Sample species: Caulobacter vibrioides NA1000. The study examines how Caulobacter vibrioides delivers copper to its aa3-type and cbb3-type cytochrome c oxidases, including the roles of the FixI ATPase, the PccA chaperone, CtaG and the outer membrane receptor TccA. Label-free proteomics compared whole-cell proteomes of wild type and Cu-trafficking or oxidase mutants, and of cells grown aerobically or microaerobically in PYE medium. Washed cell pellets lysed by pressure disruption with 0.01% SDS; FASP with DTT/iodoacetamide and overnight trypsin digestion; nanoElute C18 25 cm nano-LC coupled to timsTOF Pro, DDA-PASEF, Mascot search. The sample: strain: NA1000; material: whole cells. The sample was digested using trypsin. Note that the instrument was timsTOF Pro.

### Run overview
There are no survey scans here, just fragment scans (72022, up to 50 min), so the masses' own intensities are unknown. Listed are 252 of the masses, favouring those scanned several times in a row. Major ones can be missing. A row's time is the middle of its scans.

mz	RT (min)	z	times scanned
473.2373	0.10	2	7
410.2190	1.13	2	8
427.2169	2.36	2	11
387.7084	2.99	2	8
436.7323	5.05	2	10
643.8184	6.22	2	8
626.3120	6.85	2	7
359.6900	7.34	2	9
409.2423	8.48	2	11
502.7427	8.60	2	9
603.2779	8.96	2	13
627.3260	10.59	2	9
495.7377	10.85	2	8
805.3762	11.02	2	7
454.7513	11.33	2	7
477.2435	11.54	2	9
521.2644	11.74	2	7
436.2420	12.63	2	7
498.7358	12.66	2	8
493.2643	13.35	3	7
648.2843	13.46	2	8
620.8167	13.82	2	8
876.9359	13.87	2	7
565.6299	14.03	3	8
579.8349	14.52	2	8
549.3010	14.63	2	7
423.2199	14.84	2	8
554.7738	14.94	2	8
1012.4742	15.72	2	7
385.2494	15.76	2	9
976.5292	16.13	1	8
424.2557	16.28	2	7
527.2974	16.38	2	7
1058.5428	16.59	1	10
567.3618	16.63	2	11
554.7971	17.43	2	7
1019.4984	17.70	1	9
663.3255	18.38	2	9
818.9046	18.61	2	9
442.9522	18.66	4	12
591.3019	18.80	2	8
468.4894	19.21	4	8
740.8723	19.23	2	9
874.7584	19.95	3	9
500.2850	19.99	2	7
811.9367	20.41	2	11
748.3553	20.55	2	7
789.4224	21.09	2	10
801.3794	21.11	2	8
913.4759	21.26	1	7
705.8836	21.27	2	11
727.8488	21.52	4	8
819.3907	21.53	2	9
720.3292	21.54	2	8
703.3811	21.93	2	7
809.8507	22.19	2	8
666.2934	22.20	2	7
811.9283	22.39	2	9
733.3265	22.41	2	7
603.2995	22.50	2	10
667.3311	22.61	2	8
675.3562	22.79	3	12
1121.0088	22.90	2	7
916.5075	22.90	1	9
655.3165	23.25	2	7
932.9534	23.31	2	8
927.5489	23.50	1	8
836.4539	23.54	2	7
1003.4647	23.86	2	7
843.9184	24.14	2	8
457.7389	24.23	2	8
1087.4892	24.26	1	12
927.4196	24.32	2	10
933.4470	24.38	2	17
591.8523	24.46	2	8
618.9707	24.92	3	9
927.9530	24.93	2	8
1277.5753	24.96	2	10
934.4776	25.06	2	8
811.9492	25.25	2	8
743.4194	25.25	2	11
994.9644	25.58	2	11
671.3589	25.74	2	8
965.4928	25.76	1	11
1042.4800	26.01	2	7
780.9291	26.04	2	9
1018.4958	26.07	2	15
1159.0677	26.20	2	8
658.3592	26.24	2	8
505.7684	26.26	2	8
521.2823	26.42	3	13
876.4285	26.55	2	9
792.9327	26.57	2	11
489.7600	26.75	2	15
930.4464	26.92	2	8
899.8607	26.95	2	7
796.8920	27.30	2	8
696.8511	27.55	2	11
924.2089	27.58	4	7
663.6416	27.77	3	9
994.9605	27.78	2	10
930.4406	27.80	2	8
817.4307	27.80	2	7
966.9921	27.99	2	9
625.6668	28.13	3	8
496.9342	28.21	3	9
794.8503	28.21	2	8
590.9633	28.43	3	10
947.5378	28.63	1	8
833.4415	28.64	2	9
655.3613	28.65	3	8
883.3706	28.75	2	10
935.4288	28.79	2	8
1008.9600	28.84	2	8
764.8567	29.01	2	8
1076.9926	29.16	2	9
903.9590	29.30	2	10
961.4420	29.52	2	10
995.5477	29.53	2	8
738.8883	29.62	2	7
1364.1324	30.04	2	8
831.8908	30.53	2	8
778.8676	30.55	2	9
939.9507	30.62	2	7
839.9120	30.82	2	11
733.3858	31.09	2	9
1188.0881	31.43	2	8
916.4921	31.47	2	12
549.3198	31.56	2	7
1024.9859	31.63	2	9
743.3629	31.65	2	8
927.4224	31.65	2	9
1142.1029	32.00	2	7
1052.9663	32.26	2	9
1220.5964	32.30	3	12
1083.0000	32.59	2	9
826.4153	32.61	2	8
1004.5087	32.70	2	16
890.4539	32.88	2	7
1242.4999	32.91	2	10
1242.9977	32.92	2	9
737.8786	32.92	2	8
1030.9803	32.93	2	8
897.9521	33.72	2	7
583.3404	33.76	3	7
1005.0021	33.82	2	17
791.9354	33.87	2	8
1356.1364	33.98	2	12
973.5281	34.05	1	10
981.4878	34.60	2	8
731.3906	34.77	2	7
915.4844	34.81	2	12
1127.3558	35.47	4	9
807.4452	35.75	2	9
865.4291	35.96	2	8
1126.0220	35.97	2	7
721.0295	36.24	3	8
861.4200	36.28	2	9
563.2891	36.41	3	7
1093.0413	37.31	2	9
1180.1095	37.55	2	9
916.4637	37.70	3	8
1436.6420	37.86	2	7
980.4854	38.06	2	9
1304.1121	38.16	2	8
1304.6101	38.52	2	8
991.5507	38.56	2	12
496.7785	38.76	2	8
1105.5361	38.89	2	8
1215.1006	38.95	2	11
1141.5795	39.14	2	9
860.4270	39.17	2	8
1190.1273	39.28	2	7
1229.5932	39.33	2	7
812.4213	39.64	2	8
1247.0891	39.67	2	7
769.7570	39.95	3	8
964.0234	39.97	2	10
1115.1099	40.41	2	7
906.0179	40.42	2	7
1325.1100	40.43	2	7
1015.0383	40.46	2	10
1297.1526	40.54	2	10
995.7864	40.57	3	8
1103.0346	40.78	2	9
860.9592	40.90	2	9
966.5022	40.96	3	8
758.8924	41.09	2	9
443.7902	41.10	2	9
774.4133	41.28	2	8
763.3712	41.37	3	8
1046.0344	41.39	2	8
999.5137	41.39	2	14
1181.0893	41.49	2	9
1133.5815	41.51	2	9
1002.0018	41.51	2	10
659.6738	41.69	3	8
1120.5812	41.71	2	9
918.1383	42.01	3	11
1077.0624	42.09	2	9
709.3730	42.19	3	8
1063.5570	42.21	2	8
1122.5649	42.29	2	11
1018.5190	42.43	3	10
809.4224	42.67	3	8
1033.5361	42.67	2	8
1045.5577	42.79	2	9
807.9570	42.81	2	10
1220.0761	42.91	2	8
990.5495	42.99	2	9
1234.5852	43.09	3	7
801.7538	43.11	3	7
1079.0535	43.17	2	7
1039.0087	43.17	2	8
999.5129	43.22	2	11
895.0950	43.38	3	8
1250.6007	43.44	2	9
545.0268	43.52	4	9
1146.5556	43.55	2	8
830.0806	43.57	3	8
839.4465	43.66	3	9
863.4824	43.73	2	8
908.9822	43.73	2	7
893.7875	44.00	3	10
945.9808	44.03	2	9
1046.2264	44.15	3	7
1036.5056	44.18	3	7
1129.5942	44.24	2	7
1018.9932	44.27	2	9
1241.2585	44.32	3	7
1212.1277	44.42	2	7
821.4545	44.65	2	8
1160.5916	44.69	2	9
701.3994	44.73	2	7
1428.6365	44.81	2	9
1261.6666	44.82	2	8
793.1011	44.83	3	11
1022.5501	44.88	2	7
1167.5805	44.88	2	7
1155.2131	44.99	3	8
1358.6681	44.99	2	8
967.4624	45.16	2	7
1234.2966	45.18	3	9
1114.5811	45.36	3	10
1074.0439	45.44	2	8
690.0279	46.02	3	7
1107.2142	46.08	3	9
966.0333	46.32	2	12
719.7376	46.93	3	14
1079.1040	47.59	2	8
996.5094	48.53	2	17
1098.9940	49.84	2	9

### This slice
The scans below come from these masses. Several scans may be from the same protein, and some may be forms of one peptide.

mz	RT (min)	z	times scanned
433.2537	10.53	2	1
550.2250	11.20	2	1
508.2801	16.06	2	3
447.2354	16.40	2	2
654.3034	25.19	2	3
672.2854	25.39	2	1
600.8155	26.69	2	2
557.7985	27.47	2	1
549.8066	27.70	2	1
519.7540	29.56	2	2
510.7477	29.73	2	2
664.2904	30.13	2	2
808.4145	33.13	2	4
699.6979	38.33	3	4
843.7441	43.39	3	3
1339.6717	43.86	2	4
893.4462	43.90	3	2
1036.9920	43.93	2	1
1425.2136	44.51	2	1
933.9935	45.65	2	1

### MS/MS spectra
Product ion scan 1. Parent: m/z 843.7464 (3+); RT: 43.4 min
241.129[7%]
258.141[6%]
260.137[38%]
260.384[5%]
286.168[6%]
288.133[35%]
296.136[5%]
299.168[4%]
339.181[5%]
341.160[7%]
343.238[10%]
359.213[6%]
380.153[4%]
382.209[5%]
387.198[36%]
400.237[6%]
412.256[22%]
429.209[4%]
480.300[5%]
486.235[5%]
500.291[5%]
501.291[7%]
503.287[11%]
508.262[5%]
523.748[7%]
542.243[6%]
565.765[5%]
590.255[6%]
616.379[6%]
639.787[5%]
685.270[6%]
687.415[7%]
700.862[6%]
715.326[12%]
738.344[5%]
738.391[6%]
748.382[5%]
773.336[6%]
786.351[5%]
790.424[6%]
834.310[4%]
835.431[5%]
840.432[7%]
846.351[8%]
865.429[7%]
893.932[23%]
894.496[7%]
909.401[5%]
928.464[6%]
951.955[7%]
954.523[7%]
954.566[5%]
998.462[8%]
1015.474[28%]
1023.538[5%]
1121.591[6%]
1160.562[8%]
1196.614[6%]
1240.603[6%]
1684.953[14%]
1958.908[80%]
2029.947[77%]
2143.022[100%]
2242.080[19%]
Assignments: 503.287: y5, 616.379: y6, 687.415: y7, 865.429: y16++, 893.932: y17++, 1958.908: y19, 2029.947: y20, 1015.474: y20++, 2143.022: y21, 2242.080: y22, 288.133: b2, 387.198: b3, 500.291: b4, 1121.591: y11-H2O, 260.137: a2, 359.213: a3
Shortlist: {"TWVIAGDGC(+57.02)LMEGVSHEAISIAGR": "fairly high"}

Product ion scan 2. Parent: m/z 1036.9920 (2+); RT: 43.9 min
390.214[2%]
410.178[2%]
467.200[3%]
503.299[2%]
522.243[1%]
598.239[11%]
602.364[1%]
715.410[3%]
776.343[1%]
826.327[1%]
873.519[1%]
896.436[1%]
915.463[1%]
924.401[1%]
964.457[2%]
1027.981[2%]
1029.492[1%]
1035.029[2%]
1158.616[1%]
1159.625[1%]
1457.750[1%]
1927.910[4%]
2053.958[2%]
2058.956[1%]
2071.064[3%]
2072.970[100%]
Assignments: 390.214: y3, 503.299: y4, 602.364: y5, 873.519: y8, 896.436: y17++, 410.178: b4, 467.200: b5, 598.239: b6, 826.327: b8, 1027.981: prec-H2O++, 2072.970: prec
Shortlist: {"SGHQGMPMGMADVATVLWGK": "fairly high"}

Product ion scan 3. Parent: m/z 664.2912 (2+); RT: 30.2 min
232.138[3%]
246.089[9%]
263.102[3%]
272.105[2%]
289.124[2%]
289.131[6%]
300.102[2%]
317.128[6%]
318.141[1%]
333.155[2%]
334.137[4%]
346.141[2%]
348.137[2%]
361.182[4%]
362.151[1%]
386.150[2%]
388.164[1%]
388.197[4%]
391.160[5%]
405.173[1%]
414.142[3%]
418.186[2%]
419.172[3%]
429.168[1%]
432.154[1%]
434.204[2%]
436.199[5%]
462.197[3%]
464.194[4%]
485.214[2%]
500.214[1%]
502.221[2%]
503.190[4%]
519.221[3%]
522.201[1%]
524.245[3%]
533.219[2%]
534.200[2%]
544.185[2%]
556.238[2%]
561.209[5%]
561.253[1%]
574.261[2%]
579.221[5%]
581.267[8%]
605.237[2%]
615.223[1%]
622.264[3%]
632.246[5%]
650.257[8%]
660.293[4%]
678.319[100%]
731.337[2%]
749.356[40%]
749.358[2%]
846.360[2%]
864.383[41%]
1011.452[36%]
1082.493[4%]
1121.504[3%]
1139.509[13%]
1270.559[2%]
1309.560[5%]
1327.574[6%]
Assignments: 232.138: y2, 361.182: y3, 524.245: y4, 581.267: y5, 678.319: y6, 749.358: y7, 864.383: y8, 1011.452: y9, 1082.493: y10, 1139.509: y11, 1270.559: y12, 246.089: b3, 317.128: b4, 464.194: b5, 579.221: b6, 650.257: b7, 1121.504: y11-H2O, 561.253: y11-H2O++, 561.209: b6-H2O, 632.246: b7-H2O, 289.131: a4, 436.199: a5, 622.264: a7, 1327.574: prec, 263.102: internal FD, 334.137: internal AFD, 391.160: internal GAFD
Shortlist: {"GMGAFDAPGYEGR": "high"}

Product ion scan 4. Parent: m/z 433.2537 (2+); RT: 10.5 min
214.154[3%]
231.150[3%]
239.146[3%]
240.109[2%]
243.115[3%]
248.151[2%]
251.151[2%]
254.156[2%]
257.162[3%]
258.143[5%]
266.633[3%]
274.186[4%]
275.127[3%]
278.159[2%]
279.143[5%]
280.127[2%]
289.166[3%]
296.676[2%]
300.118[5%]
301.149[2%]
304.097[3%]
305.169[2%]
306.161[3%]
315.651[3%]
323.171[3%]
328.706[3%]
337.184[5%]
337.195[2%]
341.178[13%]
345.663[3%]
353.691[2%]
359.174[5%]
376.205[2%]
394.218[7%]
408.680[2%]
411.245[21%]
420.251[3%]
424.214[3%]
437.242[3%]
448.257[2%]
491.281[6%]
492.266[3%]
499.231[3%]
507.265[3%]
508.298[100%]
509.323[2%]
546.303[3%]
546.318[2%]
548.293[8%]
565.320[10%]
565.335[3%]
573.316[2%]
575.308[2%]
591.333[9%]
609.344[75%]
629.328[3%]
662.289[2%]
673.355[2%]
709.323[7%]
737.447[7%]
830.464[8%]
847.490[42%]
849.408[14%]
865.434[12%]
Assignments: 274.186: y2, 411.245: y3, 508.298: y4, 609.344: y5, 737.447: y6, 257.162: b2, 394.218: y3-NH3, 591.333: y5-H2O, 239.146: b2-H2O, 341.178: b3-NH3, 337.195: b6-H2O++
Shortlist: {"QKTPHVR": "high"}

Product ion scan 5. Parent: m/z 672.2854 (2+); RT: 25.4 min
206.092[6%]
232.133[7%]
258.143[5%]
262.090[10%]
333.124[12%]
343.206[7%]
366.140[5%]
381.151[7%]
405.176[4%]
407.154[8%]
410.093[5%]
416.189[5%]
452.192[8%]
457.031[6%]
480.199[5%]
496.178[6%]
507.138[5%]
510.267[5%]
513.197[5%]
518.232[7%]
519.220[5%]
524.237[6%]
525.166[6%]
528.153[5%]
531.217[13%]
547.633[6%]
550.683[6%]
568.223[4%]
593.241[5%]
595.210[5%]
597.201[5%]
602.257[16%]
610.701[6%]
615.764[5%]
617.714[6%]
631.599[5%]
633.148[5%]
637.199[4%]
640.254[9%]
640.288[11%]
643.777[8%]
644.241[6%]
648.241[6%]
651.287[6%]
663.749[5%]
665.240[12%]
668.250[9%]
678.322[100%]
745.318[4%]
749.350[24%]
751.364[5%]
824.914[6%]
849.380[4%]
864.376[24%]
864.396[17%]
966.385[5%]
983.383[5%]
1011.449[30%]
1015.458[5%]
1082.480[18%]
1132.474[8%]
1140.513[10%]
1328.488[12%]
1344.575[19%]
Compared with scan 3, the neutral mass is about 15.99 Da heavier. The peaks in common include that scan's y4, y6, y7, y8, y9 and y10. Moved by the same mass: scan 3's b4 to 333.124, b6 to 595.210.
Assignments: 524.237: y4, 678.322: y6, 749.350: y7, 864.376: y8, 1011.449: y9, 1082.480: y10, 643.777: y12++, 262.090: b3, 333.124: b4, 480.199: b5, 595.210: b6, 983.383: b10, 416.189: b5-CH4SO, 531.217: b6-CH4SO, 602.257: b7-CH4SO, 648.241: b7-H2O, 452.192: a5, 640.288: prec-CH4SO++, 405.176: internal AFDA, 407.154: internal GYEG
Shortlist: {"GM(+15.99)GAFDAPGYEGR": "high"}

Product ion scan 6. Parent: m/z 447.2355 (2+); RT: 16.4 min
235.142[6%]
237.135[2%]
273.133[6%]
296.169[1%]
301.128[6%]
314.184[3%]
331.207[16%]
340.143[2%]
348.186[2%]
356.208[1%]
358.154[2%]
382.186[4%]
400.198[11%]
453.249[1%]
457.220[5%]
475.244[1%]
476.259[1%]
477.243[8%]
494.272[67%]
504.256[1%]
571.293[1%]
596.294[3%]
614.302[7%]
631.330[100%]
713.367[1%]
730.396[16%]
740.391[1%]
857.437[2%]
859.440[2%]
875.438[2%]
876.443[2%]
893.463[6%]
Assignments: 331.207: y3, 494.272: y4, 631.330: y5, 730.396: y6, 400.198: b3, 314.184: y3-NH3, 476.259: y4-H2O, 477.243: y4-NH3, 614.302: y5-NH3, 713.367: y6-NH3, 382.186: b3-H2O, 235.142: a2, 893.463: prec, 237.135: internal VH, 273.133: internal HY-CO, 301.128: internal HY, 457.220: internal VHYG
Shortlist: {"YVHYGVR": "high"}

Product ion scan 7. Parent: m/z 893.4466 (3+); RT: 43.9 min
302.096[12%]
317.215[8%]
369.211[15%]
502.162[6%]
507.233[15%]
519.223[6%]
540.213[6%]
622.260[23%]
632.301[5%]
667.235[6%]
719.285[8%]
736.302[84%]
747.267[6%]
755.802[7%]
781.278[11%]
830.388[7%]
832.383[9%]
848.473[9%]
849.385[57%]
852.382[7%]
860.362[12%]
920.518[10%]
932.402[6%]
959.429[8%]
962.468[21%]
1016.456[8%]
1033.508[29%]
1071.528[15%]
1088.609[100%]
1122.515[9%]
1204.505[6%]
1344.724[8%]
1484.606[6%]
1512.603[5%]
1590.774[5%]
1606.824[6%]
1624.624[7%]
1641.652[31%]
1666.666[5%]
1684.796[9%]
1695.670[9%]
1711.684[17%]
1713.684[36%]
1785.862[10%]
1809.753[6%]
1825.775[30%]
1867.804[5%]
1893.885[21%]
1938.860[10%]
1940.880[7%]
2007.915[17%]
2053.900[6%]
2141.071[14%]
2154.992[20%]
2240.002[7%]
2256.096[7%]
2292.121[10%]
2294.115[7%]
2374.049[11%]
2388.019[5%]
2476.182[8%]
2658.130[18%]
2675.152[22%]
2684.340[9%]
Assignments: 317.215: y3, 920.518: y9, 1088.609: y11, 1344.724: y13, 1606.824: y15, 2292.121: y20, 830.388: b7, 959.429: b8, 369.211: b4-H2O
Shortlist: {"VVSTPC(+57.02)WELFDQQPAAYQAAVIGK": "fairly high"}
Probably co-isolated: ADDMSFNPTRDDFEALLNDSMGGR, charge 3, m/z 892.06; its peaks: 302.096: b3, 507.233: y5, 622.260: y6, 667.235: b6, 736.302: y7, 781.278: b7, 849.385: y8, 962.468: y9, 1033.508: y10, 1512.603: b13, 1641.652: b14, 1825.775: b16, 1893.885: y17, 1938.860: b17, 2007.915: y18, 2154.992: y19

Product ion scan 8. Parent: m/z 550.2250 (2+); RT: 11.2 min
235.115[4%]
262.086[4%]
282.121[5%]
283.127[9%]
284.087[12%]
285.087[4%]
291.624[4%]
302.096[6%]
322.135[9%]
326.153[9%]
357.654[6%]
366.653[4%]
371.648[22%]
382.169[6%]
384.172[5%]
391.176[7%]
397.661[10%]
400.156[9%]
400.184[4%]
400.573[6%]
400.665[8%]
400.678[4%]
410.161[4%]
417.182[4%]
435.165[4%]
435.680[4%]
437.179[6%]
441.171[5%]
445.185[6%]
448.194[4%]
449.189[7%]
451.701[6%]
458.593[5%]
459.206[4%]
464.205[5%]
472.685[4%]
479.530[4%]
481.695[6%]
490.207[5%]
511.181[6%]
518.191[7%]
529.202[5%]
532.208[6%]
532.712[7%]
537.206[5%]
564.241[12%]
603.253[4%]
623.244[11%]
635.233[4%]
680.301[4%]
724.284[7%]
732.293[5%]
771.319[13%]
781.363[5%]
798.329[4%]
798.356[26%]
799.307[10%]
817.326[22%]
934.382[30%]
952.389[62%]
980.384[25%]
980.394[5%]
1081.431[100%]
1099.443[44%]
Assignments: 283.127: y2, 564.241: y5, 798.356: y7, 302.096: b3, 623.244: b6, 817.326: b8, 980.384: b9, 322.135: y3-H2O, 459.206: y4-H2O, 448.194: y8-H2O++, 952.389: y9-H2O, 284.087: b3-H2O, 518.191: b5-H2O, 371.648: b7-H2O++, 799.307: b8-H2O, 400.156: b8-H2O++, 481.695: b9-H2O++, 1099.443: prec, 282.121: internal SHG, 437.179: internal DPHS, 445.185: internal SHGY
Shortlist: {"EGDPHSHGYT": "fairly high"}

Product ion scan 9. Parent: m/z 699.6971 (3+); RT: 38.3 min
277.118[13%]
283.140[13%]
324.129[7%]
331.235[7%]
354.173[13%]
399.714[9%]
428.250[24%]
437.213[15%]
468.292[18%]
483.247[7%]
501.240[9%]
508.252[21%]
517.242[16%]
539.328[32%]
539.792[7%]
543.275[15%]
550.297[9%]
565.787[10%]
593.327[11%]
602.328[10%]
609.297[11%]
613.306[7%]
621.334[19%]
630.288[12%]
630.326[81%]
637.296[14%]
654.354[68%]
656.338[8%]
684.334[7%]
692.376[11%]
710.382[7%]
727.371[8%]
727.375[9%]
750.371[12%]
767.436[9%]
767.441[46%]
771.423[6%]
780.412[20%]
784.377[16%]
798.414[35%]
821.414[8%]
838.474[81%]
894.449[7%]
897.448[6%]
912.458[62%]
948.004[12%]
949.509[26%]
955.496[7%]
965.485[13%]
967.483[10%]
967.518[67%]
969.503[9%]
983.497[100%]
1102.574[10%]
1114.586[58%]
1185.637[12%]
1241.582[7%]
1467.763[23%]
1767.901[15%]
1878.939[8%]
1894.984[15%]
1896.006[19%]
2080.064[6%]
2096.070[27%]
Assignments: 331.235: y3, 468.292: y4, 539.328: y5, 654.354: y6, 767.441: y7, 838.474: y8, 967.518: y9, 1114.586: y10, 1185.637: y11, 1467.763: y14, 1894.984: y18, 948.004: y18++, 517.242: b5, 630.326: b6, 727.375: b7, 798.414: b8, 399.714: b8++, 912.458: b9, 983.497: b10, 565.787: b11++, 949.509: y9-H2O, 613.306: b6-NH3, 780.412: b8-H2O, 894.449: b9-H2O, 965.485: b10-H2O, 483.247: b10-H2O++, 1241.582: b12-H2O, 967.483: b19-NH3++, 602.328: a6, 955.496: a10, 277.118: internal FE, 283.140: internal PAN, 324.129: internal DAH, 428.250: internal KGEL, 437.213: internal LDAH, 630.288: internal PANAFE
Shortlist: {"AMKGELPANAFEALDAHIAK": "high"}

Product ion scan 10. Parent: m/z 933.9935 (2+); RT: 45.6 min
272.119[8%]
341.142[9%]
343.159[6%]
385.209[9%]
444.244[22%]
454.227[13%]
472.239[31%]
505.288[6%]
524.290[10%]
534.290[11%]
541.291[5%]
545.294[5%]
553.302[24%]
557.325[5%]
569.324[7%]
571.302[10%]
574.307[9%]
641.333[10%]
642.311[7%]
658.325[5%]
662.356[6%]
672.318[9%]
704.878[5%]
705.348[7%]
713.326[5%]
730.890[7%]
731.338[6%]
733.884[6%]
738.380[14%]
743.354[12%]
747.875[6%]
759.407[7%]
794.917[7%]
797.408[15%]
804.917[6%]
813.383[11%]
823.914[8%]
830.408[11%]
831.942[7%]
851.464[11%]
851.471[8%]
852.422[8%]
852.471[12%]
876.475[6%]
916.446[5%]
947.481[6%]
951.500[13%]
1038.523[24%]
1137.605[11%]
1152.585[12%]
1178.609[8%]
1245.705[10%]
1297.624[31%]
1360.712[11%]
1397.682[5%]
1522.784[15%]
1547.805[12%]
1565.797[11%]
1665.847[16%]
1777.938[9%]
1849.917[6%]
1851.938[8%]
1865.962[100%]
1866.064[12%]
Assignments: 545.294: y6, 534.290: b4, 738.380: b6, 851.464: b7, 1152.585: b10, 1522.784: b14, 797.408: b15++, 1777.938: b17, 823.914: b16-H2O++, 852.471: b7 13C
Shortlist: {"LYKEFGITAEAVAEAALA": "fairly high"}
Probably co-isolated: GVDSIVC(+57.02)VSVNDVFVMK, charge 2, m/z 934.47; its peaks: 472.239: b5, 524.290: y4, 731.338: b7, 830.408: b8, 852.422: y7, 951.500: y8, 1038.523: y9, 1297.624: y11

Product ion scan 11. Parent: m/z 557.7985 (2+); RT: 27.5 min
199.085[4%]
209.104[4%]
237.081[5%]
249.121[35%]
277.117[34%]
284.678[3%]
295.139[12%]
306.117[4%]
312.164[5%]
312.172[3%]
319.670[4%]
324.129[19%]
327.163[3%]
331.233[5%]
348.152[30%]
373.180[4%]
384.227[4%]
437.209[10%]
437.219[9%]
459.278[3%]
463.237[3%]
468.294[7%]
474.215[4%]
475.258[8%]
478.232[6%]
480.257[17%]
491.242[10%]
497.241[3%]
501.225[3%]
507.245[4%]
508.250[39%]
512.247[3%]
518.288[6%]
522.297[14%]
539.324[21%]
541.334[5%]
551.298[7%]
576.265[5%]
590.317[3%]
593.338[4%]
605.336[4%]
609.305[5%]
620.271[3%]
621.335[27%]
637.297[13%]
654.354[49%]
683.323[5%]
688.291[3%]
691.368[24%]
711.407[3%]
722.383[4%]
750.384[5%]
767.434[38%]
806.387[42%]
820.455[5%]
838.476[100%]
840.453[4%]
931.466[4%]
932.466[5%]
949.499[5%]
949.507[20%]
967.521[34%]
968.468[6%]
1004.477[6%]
Against scan 9, the neutral mass is about 982.49 Da lighter. Shared peaks include scan 9's y3, y4, y5, y6, y7, y8 and y9.
Assignments: 331.233: y3, 468.294: y4, 539.324: y5, 654.354: y6, 767.434: y7, 384.227: y7++, 838.476: y8, 967.521: y9, 277.117: b2, 348.152: b3, 576.265: b5, 968.468: b9, 522.297: y5-NH3, 820.455: y8-H2O, 949.507: y9-H2O, 475.258: y9-H2O++, 249.121: a2, 209.104: internal AH, 324.129: internal DAH, 437.209: internal LDAH
Shortlist: {"FEALDAHIAK": "high"}

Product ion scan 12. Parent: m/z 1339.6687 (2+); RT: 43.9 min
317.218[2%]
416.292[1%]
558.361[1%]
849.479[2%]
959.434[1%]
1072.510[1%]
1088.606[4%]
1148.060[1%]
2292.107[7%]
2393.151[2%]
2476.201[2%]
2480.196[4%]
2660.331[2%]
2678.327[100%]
The same neutral mass as scan 7, in a different charge state and at about the same time. Recurring here: that scan's b8, y3, y11 and y20.
Assignments: 317.218: y3, 416.292: y4, 558.361: y6, 849.479: y8, 1088.606: y11, 2292.107: y20, 2393.151: y21, 2480.196: y22, 959.434: b8, 1072.510: b9, 2678.327: prec
Shortlist: {"VVSTPC(+57.02)WELFDQQPAAYQAAVIGK": "fairly high"}

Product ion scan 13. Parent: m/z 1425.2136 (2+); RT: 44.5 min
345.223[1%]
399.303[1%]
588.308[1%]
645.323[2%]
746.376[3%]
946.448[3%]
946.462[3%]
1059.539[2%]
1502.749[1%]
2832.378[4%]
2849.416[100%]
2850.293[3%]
Assignments: 345.223: y3, 588.308: y5, 645.323: y6, 746.376: y7, 946.462: y9, 1059.539: y10, 1502.749: y15, 2849.416: prec
Shortlist: {"LTVLFDDNNTTIDGVATIAETGDQVAR": "fairly high"}

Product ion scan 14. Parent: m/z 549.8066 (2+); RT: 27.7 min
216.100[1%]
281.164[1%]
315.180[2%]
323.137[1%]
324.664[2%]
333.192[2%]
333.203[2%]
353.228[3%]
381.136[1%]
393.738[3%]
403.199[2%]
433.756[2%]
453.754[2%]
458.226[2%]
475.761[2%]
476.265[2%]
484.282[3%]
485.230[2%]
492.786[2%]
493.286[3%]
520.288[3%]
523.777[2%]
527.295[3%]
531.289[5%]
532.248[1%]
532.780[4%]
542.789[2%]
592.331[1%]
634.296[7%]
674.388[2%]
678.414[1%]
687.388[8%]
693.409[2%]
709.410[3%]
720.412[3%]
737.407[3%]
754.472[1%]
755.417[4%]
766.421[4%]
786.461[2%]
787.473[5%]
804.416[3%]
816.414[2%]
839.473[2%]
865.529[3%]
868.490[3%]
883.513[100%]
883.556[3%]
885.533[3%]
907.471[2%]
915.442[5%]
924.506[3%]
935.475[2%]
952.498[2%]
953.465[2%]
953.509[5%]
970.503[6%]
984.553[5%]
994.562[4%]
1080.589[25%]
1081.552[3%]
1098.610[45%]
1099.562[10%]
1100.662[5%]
Assignments: no assignments
Shortlist: none found

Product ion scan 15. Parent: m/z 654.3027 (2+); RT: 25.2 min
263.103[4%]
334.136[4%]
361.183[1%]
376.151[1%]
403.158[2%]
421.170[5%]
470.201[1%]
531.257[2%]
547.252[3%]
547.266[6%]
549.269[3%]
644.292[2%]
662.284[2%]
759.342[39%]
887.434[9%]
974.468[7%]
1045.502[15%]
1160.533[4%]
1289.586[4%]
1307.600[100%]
Assignments: 361.183: y3, 547.266: y4, 662.284: y5, 759.342: y6, 887.434: y7, 974.468: y8, 1045.502: y9, 1160.533: y10, 263.103: b2, 334.136: b3, 421.170: b4, 549.269: b5, 403.158: b4-H2O, 531.257: b5-H2O, 1307.600: prec, 470.201: internal PDWA
Shortlist: {"FDASKPDWADR": "high"}

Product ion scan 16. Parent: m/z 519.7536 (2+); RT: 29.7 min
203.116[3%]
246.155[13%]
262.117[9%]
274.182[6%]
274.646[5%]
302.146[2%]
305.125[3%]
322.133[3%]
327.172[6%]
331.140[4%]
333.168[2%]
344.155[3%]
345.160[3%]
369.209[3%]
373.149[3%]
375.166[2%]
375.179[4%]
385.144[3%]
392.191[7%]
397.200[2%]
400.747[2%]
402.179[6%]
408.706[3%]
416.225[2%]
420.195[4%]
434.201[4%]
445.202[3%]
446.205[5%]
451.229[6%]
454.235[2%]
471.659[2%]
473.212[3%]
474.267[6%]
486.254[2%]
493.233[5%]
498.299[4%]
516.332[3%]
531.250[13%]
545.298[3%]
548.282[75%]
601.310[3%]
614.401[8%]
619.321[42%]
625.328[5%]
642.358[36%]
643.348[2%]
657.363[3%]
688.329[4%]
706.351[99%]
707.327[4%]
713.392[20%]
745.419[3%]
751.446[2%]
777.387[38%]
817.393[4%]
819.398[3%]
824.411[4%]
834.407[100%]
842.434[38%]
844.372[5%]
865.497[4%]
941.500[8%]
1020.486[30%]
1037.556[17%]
Assignments: 451.229: y3, 548.282: y4, 619.321: y5, 706.351: y6, 777.387: y7, 834.407: y8, 262.117: b3, 434.201: y3-NH3, 531.250: y4-NH3, 601.310: y5-H2O, 408.706: y8-H2O++, 402.179: b5-H2O, 473.212: b6-H2O
Shortlist: {"GFGASAPFER": "high"}

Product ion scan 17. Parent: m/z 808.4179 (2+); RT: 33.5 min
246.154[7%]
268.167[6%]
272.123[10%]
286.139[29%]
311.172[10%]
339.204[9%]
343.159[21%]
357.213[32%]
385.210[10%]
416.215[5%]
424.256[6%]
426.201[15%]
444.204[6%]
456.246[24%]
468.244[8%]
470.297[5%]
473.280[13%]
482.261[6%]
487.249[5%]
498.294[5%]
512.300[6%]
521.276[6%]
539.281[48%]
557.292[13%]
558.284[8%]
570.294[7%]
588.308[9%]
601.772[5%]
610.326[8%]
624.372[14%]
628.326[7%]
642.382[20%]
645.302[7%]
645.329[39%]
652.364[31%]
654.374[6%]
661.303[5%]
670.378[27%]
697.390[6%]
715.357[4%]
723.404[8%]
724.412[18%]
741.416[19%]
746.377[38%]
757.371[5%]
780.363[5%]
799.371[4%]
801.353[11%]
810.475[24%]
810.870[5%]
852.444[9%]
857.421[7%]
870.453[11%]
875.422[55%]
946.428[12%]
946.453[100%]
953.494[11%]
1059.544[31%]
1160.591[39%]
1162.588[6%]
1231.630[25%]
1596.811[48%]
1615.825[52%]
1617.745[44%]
Against scan 13, this peptide measures about 1233.59 Da lighter. The peaks in common include that scan's y5, y6, y7, y9 and y10.
Assignments: 246.154: y2, 473.280: y4, 588.308: y5, 645.329: y6, 746.377: y7, 875.422: y8, 946.453: y9, 1059.544: y10, 1160.591: y11, 1231.630: y12, 286.139: b3, 385.210: b4, 456.246: b5, 557.292: b6, 670.378: b7, 741.416: b8, 870.453: b9, 570.294: y5-H2O, 857.421: y8-H2O, 521.276: y10-H2O++, 539.281: b6-H2O, 652.364: b7-H2O, 723.404: b8-H2O, 852.444: b9-H2O, 953.494: b10-H2O, 357.213: a4, 642.382: a7, 1615.825: prec, 272.123: internal DGV, 343.159: internal DQV
Shortlist: {"IDGVATIAETGDQVAR": "high"}

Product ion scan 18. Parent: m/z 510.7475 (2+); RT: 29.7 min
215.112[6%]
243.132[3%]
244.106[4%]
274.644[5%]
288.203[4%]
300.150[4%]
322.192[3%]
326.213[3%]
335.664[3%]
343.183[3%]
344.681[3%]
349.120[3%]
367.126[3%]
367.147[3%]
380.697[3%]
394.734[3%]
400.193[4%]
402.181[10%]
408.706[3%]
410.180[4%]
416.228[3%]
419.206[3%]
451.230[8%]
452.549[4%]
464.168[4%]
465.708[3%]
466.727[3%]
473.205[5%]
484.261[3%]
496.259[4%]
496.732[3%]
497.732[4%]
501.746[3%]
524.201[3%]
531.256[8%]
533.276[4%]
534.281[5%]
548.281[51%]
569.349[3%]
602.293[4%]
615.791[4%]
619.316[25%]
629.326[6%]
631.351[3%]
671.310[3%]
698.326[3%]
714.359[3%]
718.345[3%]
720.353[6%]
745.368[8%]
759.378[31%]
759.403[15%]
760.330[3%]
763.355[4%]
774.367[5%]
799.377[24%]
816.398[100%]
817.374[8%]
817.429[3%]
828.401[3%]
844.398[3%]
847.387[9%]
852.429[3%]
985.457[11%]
Compared with scan 16, the neutral mass is about 18.01 Da lighter. Shared peaks include scan 16's y3, y4 and y5. Shifted by that mass: that scan's y7 to 759.378, y8 to 816.398.
Assignments: 451.230: y3, 548.281: y4, 619.316: y5, 344.681: y6++, 759.378: y7, 816.398: y8, 408.706: y8++, 402.181: b5, 473.205: b6, 531.256: y4-NH3, 602.293: y5-NH3, 671.310: y6-NH3, 335.664: y6-H2O++, 799.377: y8-NH3, 400.193: y8-NH3++, 244.106: b3-H2O, 501.746: prec-H2O++
Shortlist: {"GFGAS(-18.01)APFER": "fairly high"}

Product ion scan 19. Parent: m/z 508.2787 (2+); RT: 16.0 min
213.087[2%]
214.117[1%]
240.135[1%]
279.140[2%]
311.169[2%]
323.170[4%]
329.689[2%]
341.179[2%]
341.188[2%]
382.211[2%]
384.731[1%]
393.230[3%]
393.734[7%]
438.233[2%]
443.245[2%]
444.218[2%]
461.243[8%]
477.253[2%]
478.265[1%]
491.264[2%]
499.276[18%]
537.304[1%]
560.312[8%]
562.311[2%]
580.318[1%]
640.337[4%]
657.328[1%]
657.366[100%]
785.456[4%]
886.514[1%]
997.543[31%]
Assignments: 461.243: y4, 560.312: y5, 657.366: y6, 785.456: y7, 393.230: y7++, 886.514: y8, 444.218: y4-NH3, 640.337: y6-NH3, 213.087: b2-H2O, 341.179: b3-H2O, 438.233: b4-H2O, 537.304: b5-H2O, 499.276: prec-H2O++, 214.117: internal VN, 311.169: internal PVN
Shortlist: {"ETKPVNATR": "high"}

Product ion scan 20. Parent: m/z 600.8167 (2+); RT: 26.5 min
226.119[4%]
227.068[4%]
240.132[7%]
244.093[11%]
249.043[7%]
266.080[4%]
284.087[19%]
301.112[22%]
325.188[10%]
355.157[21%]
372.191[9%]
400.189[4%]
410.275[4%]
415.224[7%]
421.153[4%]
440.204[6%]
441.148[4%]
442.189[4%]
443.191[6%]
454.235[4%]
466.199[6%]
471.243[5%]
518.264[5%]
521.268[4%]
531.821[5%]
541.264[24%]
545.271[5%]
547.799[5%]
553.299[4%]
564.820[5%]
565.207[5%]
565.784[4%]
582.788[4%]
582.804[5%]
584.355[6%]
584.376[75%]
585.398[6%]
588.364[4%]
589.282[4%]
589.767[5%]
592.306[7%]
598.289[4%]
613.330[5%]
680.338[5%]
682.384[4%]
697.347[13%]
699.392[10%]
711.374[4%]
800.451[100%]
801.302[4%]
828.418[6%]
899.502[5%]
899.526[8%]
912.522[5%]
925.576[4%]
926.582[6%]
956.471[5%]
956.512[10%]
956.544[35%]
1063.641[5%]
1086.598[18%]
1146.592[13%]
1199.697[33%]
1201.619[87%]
Assignments: no assignments
Shortlist: none found
Seems to contain ions of: DQGVTDPQVLK, charge 2, m/z 600.32; its peaks: 244.093: b2, 301.112: b3, 584.376: y5, 800.451: y7, 899.526: y8, 956.544: y9

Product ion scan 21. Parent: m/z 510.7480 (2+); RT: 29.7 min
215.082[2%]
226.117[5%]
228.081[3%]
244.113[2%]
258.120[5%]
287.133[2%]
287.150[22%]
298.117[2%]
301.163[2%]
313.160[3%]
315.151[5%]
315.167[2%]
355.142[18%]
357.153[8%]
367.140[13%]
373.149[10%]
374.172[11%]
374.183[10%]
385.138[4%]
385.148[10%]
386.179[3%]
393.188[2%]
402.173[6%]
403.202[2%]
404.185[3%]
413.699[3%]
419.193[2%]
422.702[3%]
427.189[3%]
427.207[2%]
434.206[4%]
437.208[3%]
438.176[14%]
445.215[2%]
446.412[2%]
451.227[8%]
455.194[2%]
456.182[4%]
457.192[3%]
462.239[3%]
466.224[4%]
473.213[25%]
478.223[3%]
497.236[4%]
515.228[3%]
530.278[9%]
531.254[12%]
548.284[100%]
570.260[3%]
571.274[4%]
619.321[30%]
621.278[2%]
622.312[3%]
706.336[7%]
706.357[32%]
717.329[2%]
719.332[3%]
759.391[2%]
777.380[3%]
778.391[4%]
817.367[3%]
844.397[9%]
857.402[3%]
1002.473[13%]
The same neutral mass and time as scan 18, whose b5, b6, y3, y4, y5 and y7 are here too. So it is probably the same peptide, though this scan can't settle it alone.
Assignments: no assignments
Shortlist: no reliable match

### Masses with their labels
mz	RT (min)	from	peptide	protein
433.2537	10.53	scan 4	QKTPHVR	Transketolase (A0A0H3CFS6)
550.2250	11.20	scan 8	EGDPHSHGYT	Transketolase (A0A0H3CFS6)
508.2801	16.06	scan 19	ETKPVNATR	Transketolase (A0A0H3CFS6)
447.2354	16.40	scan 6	YVHYGVR	Transketolase (A0A0H3CFS6)
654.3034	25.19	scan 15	FDASKPDWADR	Transketolase (A0A0H3CFS6)
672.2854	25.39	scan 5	GM(+15.99)GAFDAPGYEGR	Transketolase (A0A0H3CFS6)
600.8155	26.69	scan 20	not assigned	-
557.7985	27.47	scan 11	FEALDAHIAK	Transketolase (A0A0H3CFS6)
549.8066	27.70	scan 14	not assigned	-
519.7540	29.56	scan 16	GFGASAPFER	Transketolase (A0A0H3CFS6)
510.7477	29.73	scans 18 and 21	GFGAS(-18.01)APFER	Transketolase (A0A0H3CFS6)
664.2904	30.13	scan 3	GMGAFDAPGYEGR	Transketolase (A0A0H3CFS6)
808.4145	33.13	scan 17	IDGVATIAETGDQVAR	Transketolase (A0A0H3CFS6)
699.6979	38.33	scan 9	AMKGELPANAFEALDAHIAK	Transketolase (A0A0H3CFS6)
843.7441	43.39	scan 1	TWVIAGDGC(+57.02)LMEGVSHEAISIAGR	Transketolase (A0A0H3CFS6)
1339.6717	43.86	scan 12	VVSTPC(+57.02)WELFDQQPAAYQAAVIGK	Transketolase (A0A0H3CFS6)
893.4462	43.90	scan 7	VVSTPC(+57.02)WELFDQQPAAYQAAVIGK	Transketolase (A0A0H3CFS6)
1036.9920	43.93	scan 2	SGHQGMPMGMADVATVLWGK	Transketolase (A0A0H3CFS6)
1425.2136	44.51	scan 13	LTVLFDDNNTTIDGVATIAETGDQVAR	Transketolase (A0A0H3CFS6)
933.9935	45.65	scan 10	LYKEFGITAEAVAEAALA	Transketolase (A0A0H3CFS6)

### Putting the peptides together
- Scans 1, 2, 3, 4, 5, 6, 7, 8, 9, 10, 11, 12, 13, 15, 16, 17, 18 and 19: 15 peptides of Transketolase (CCNA_03735, A0A0H3CFS6). These scans cover residues 25-44, 48-58, 148-171, 177-203, 252-261, 321-340, 343-351, 385-404, 515-521, 573-596 and 626-653 of its 653 residues.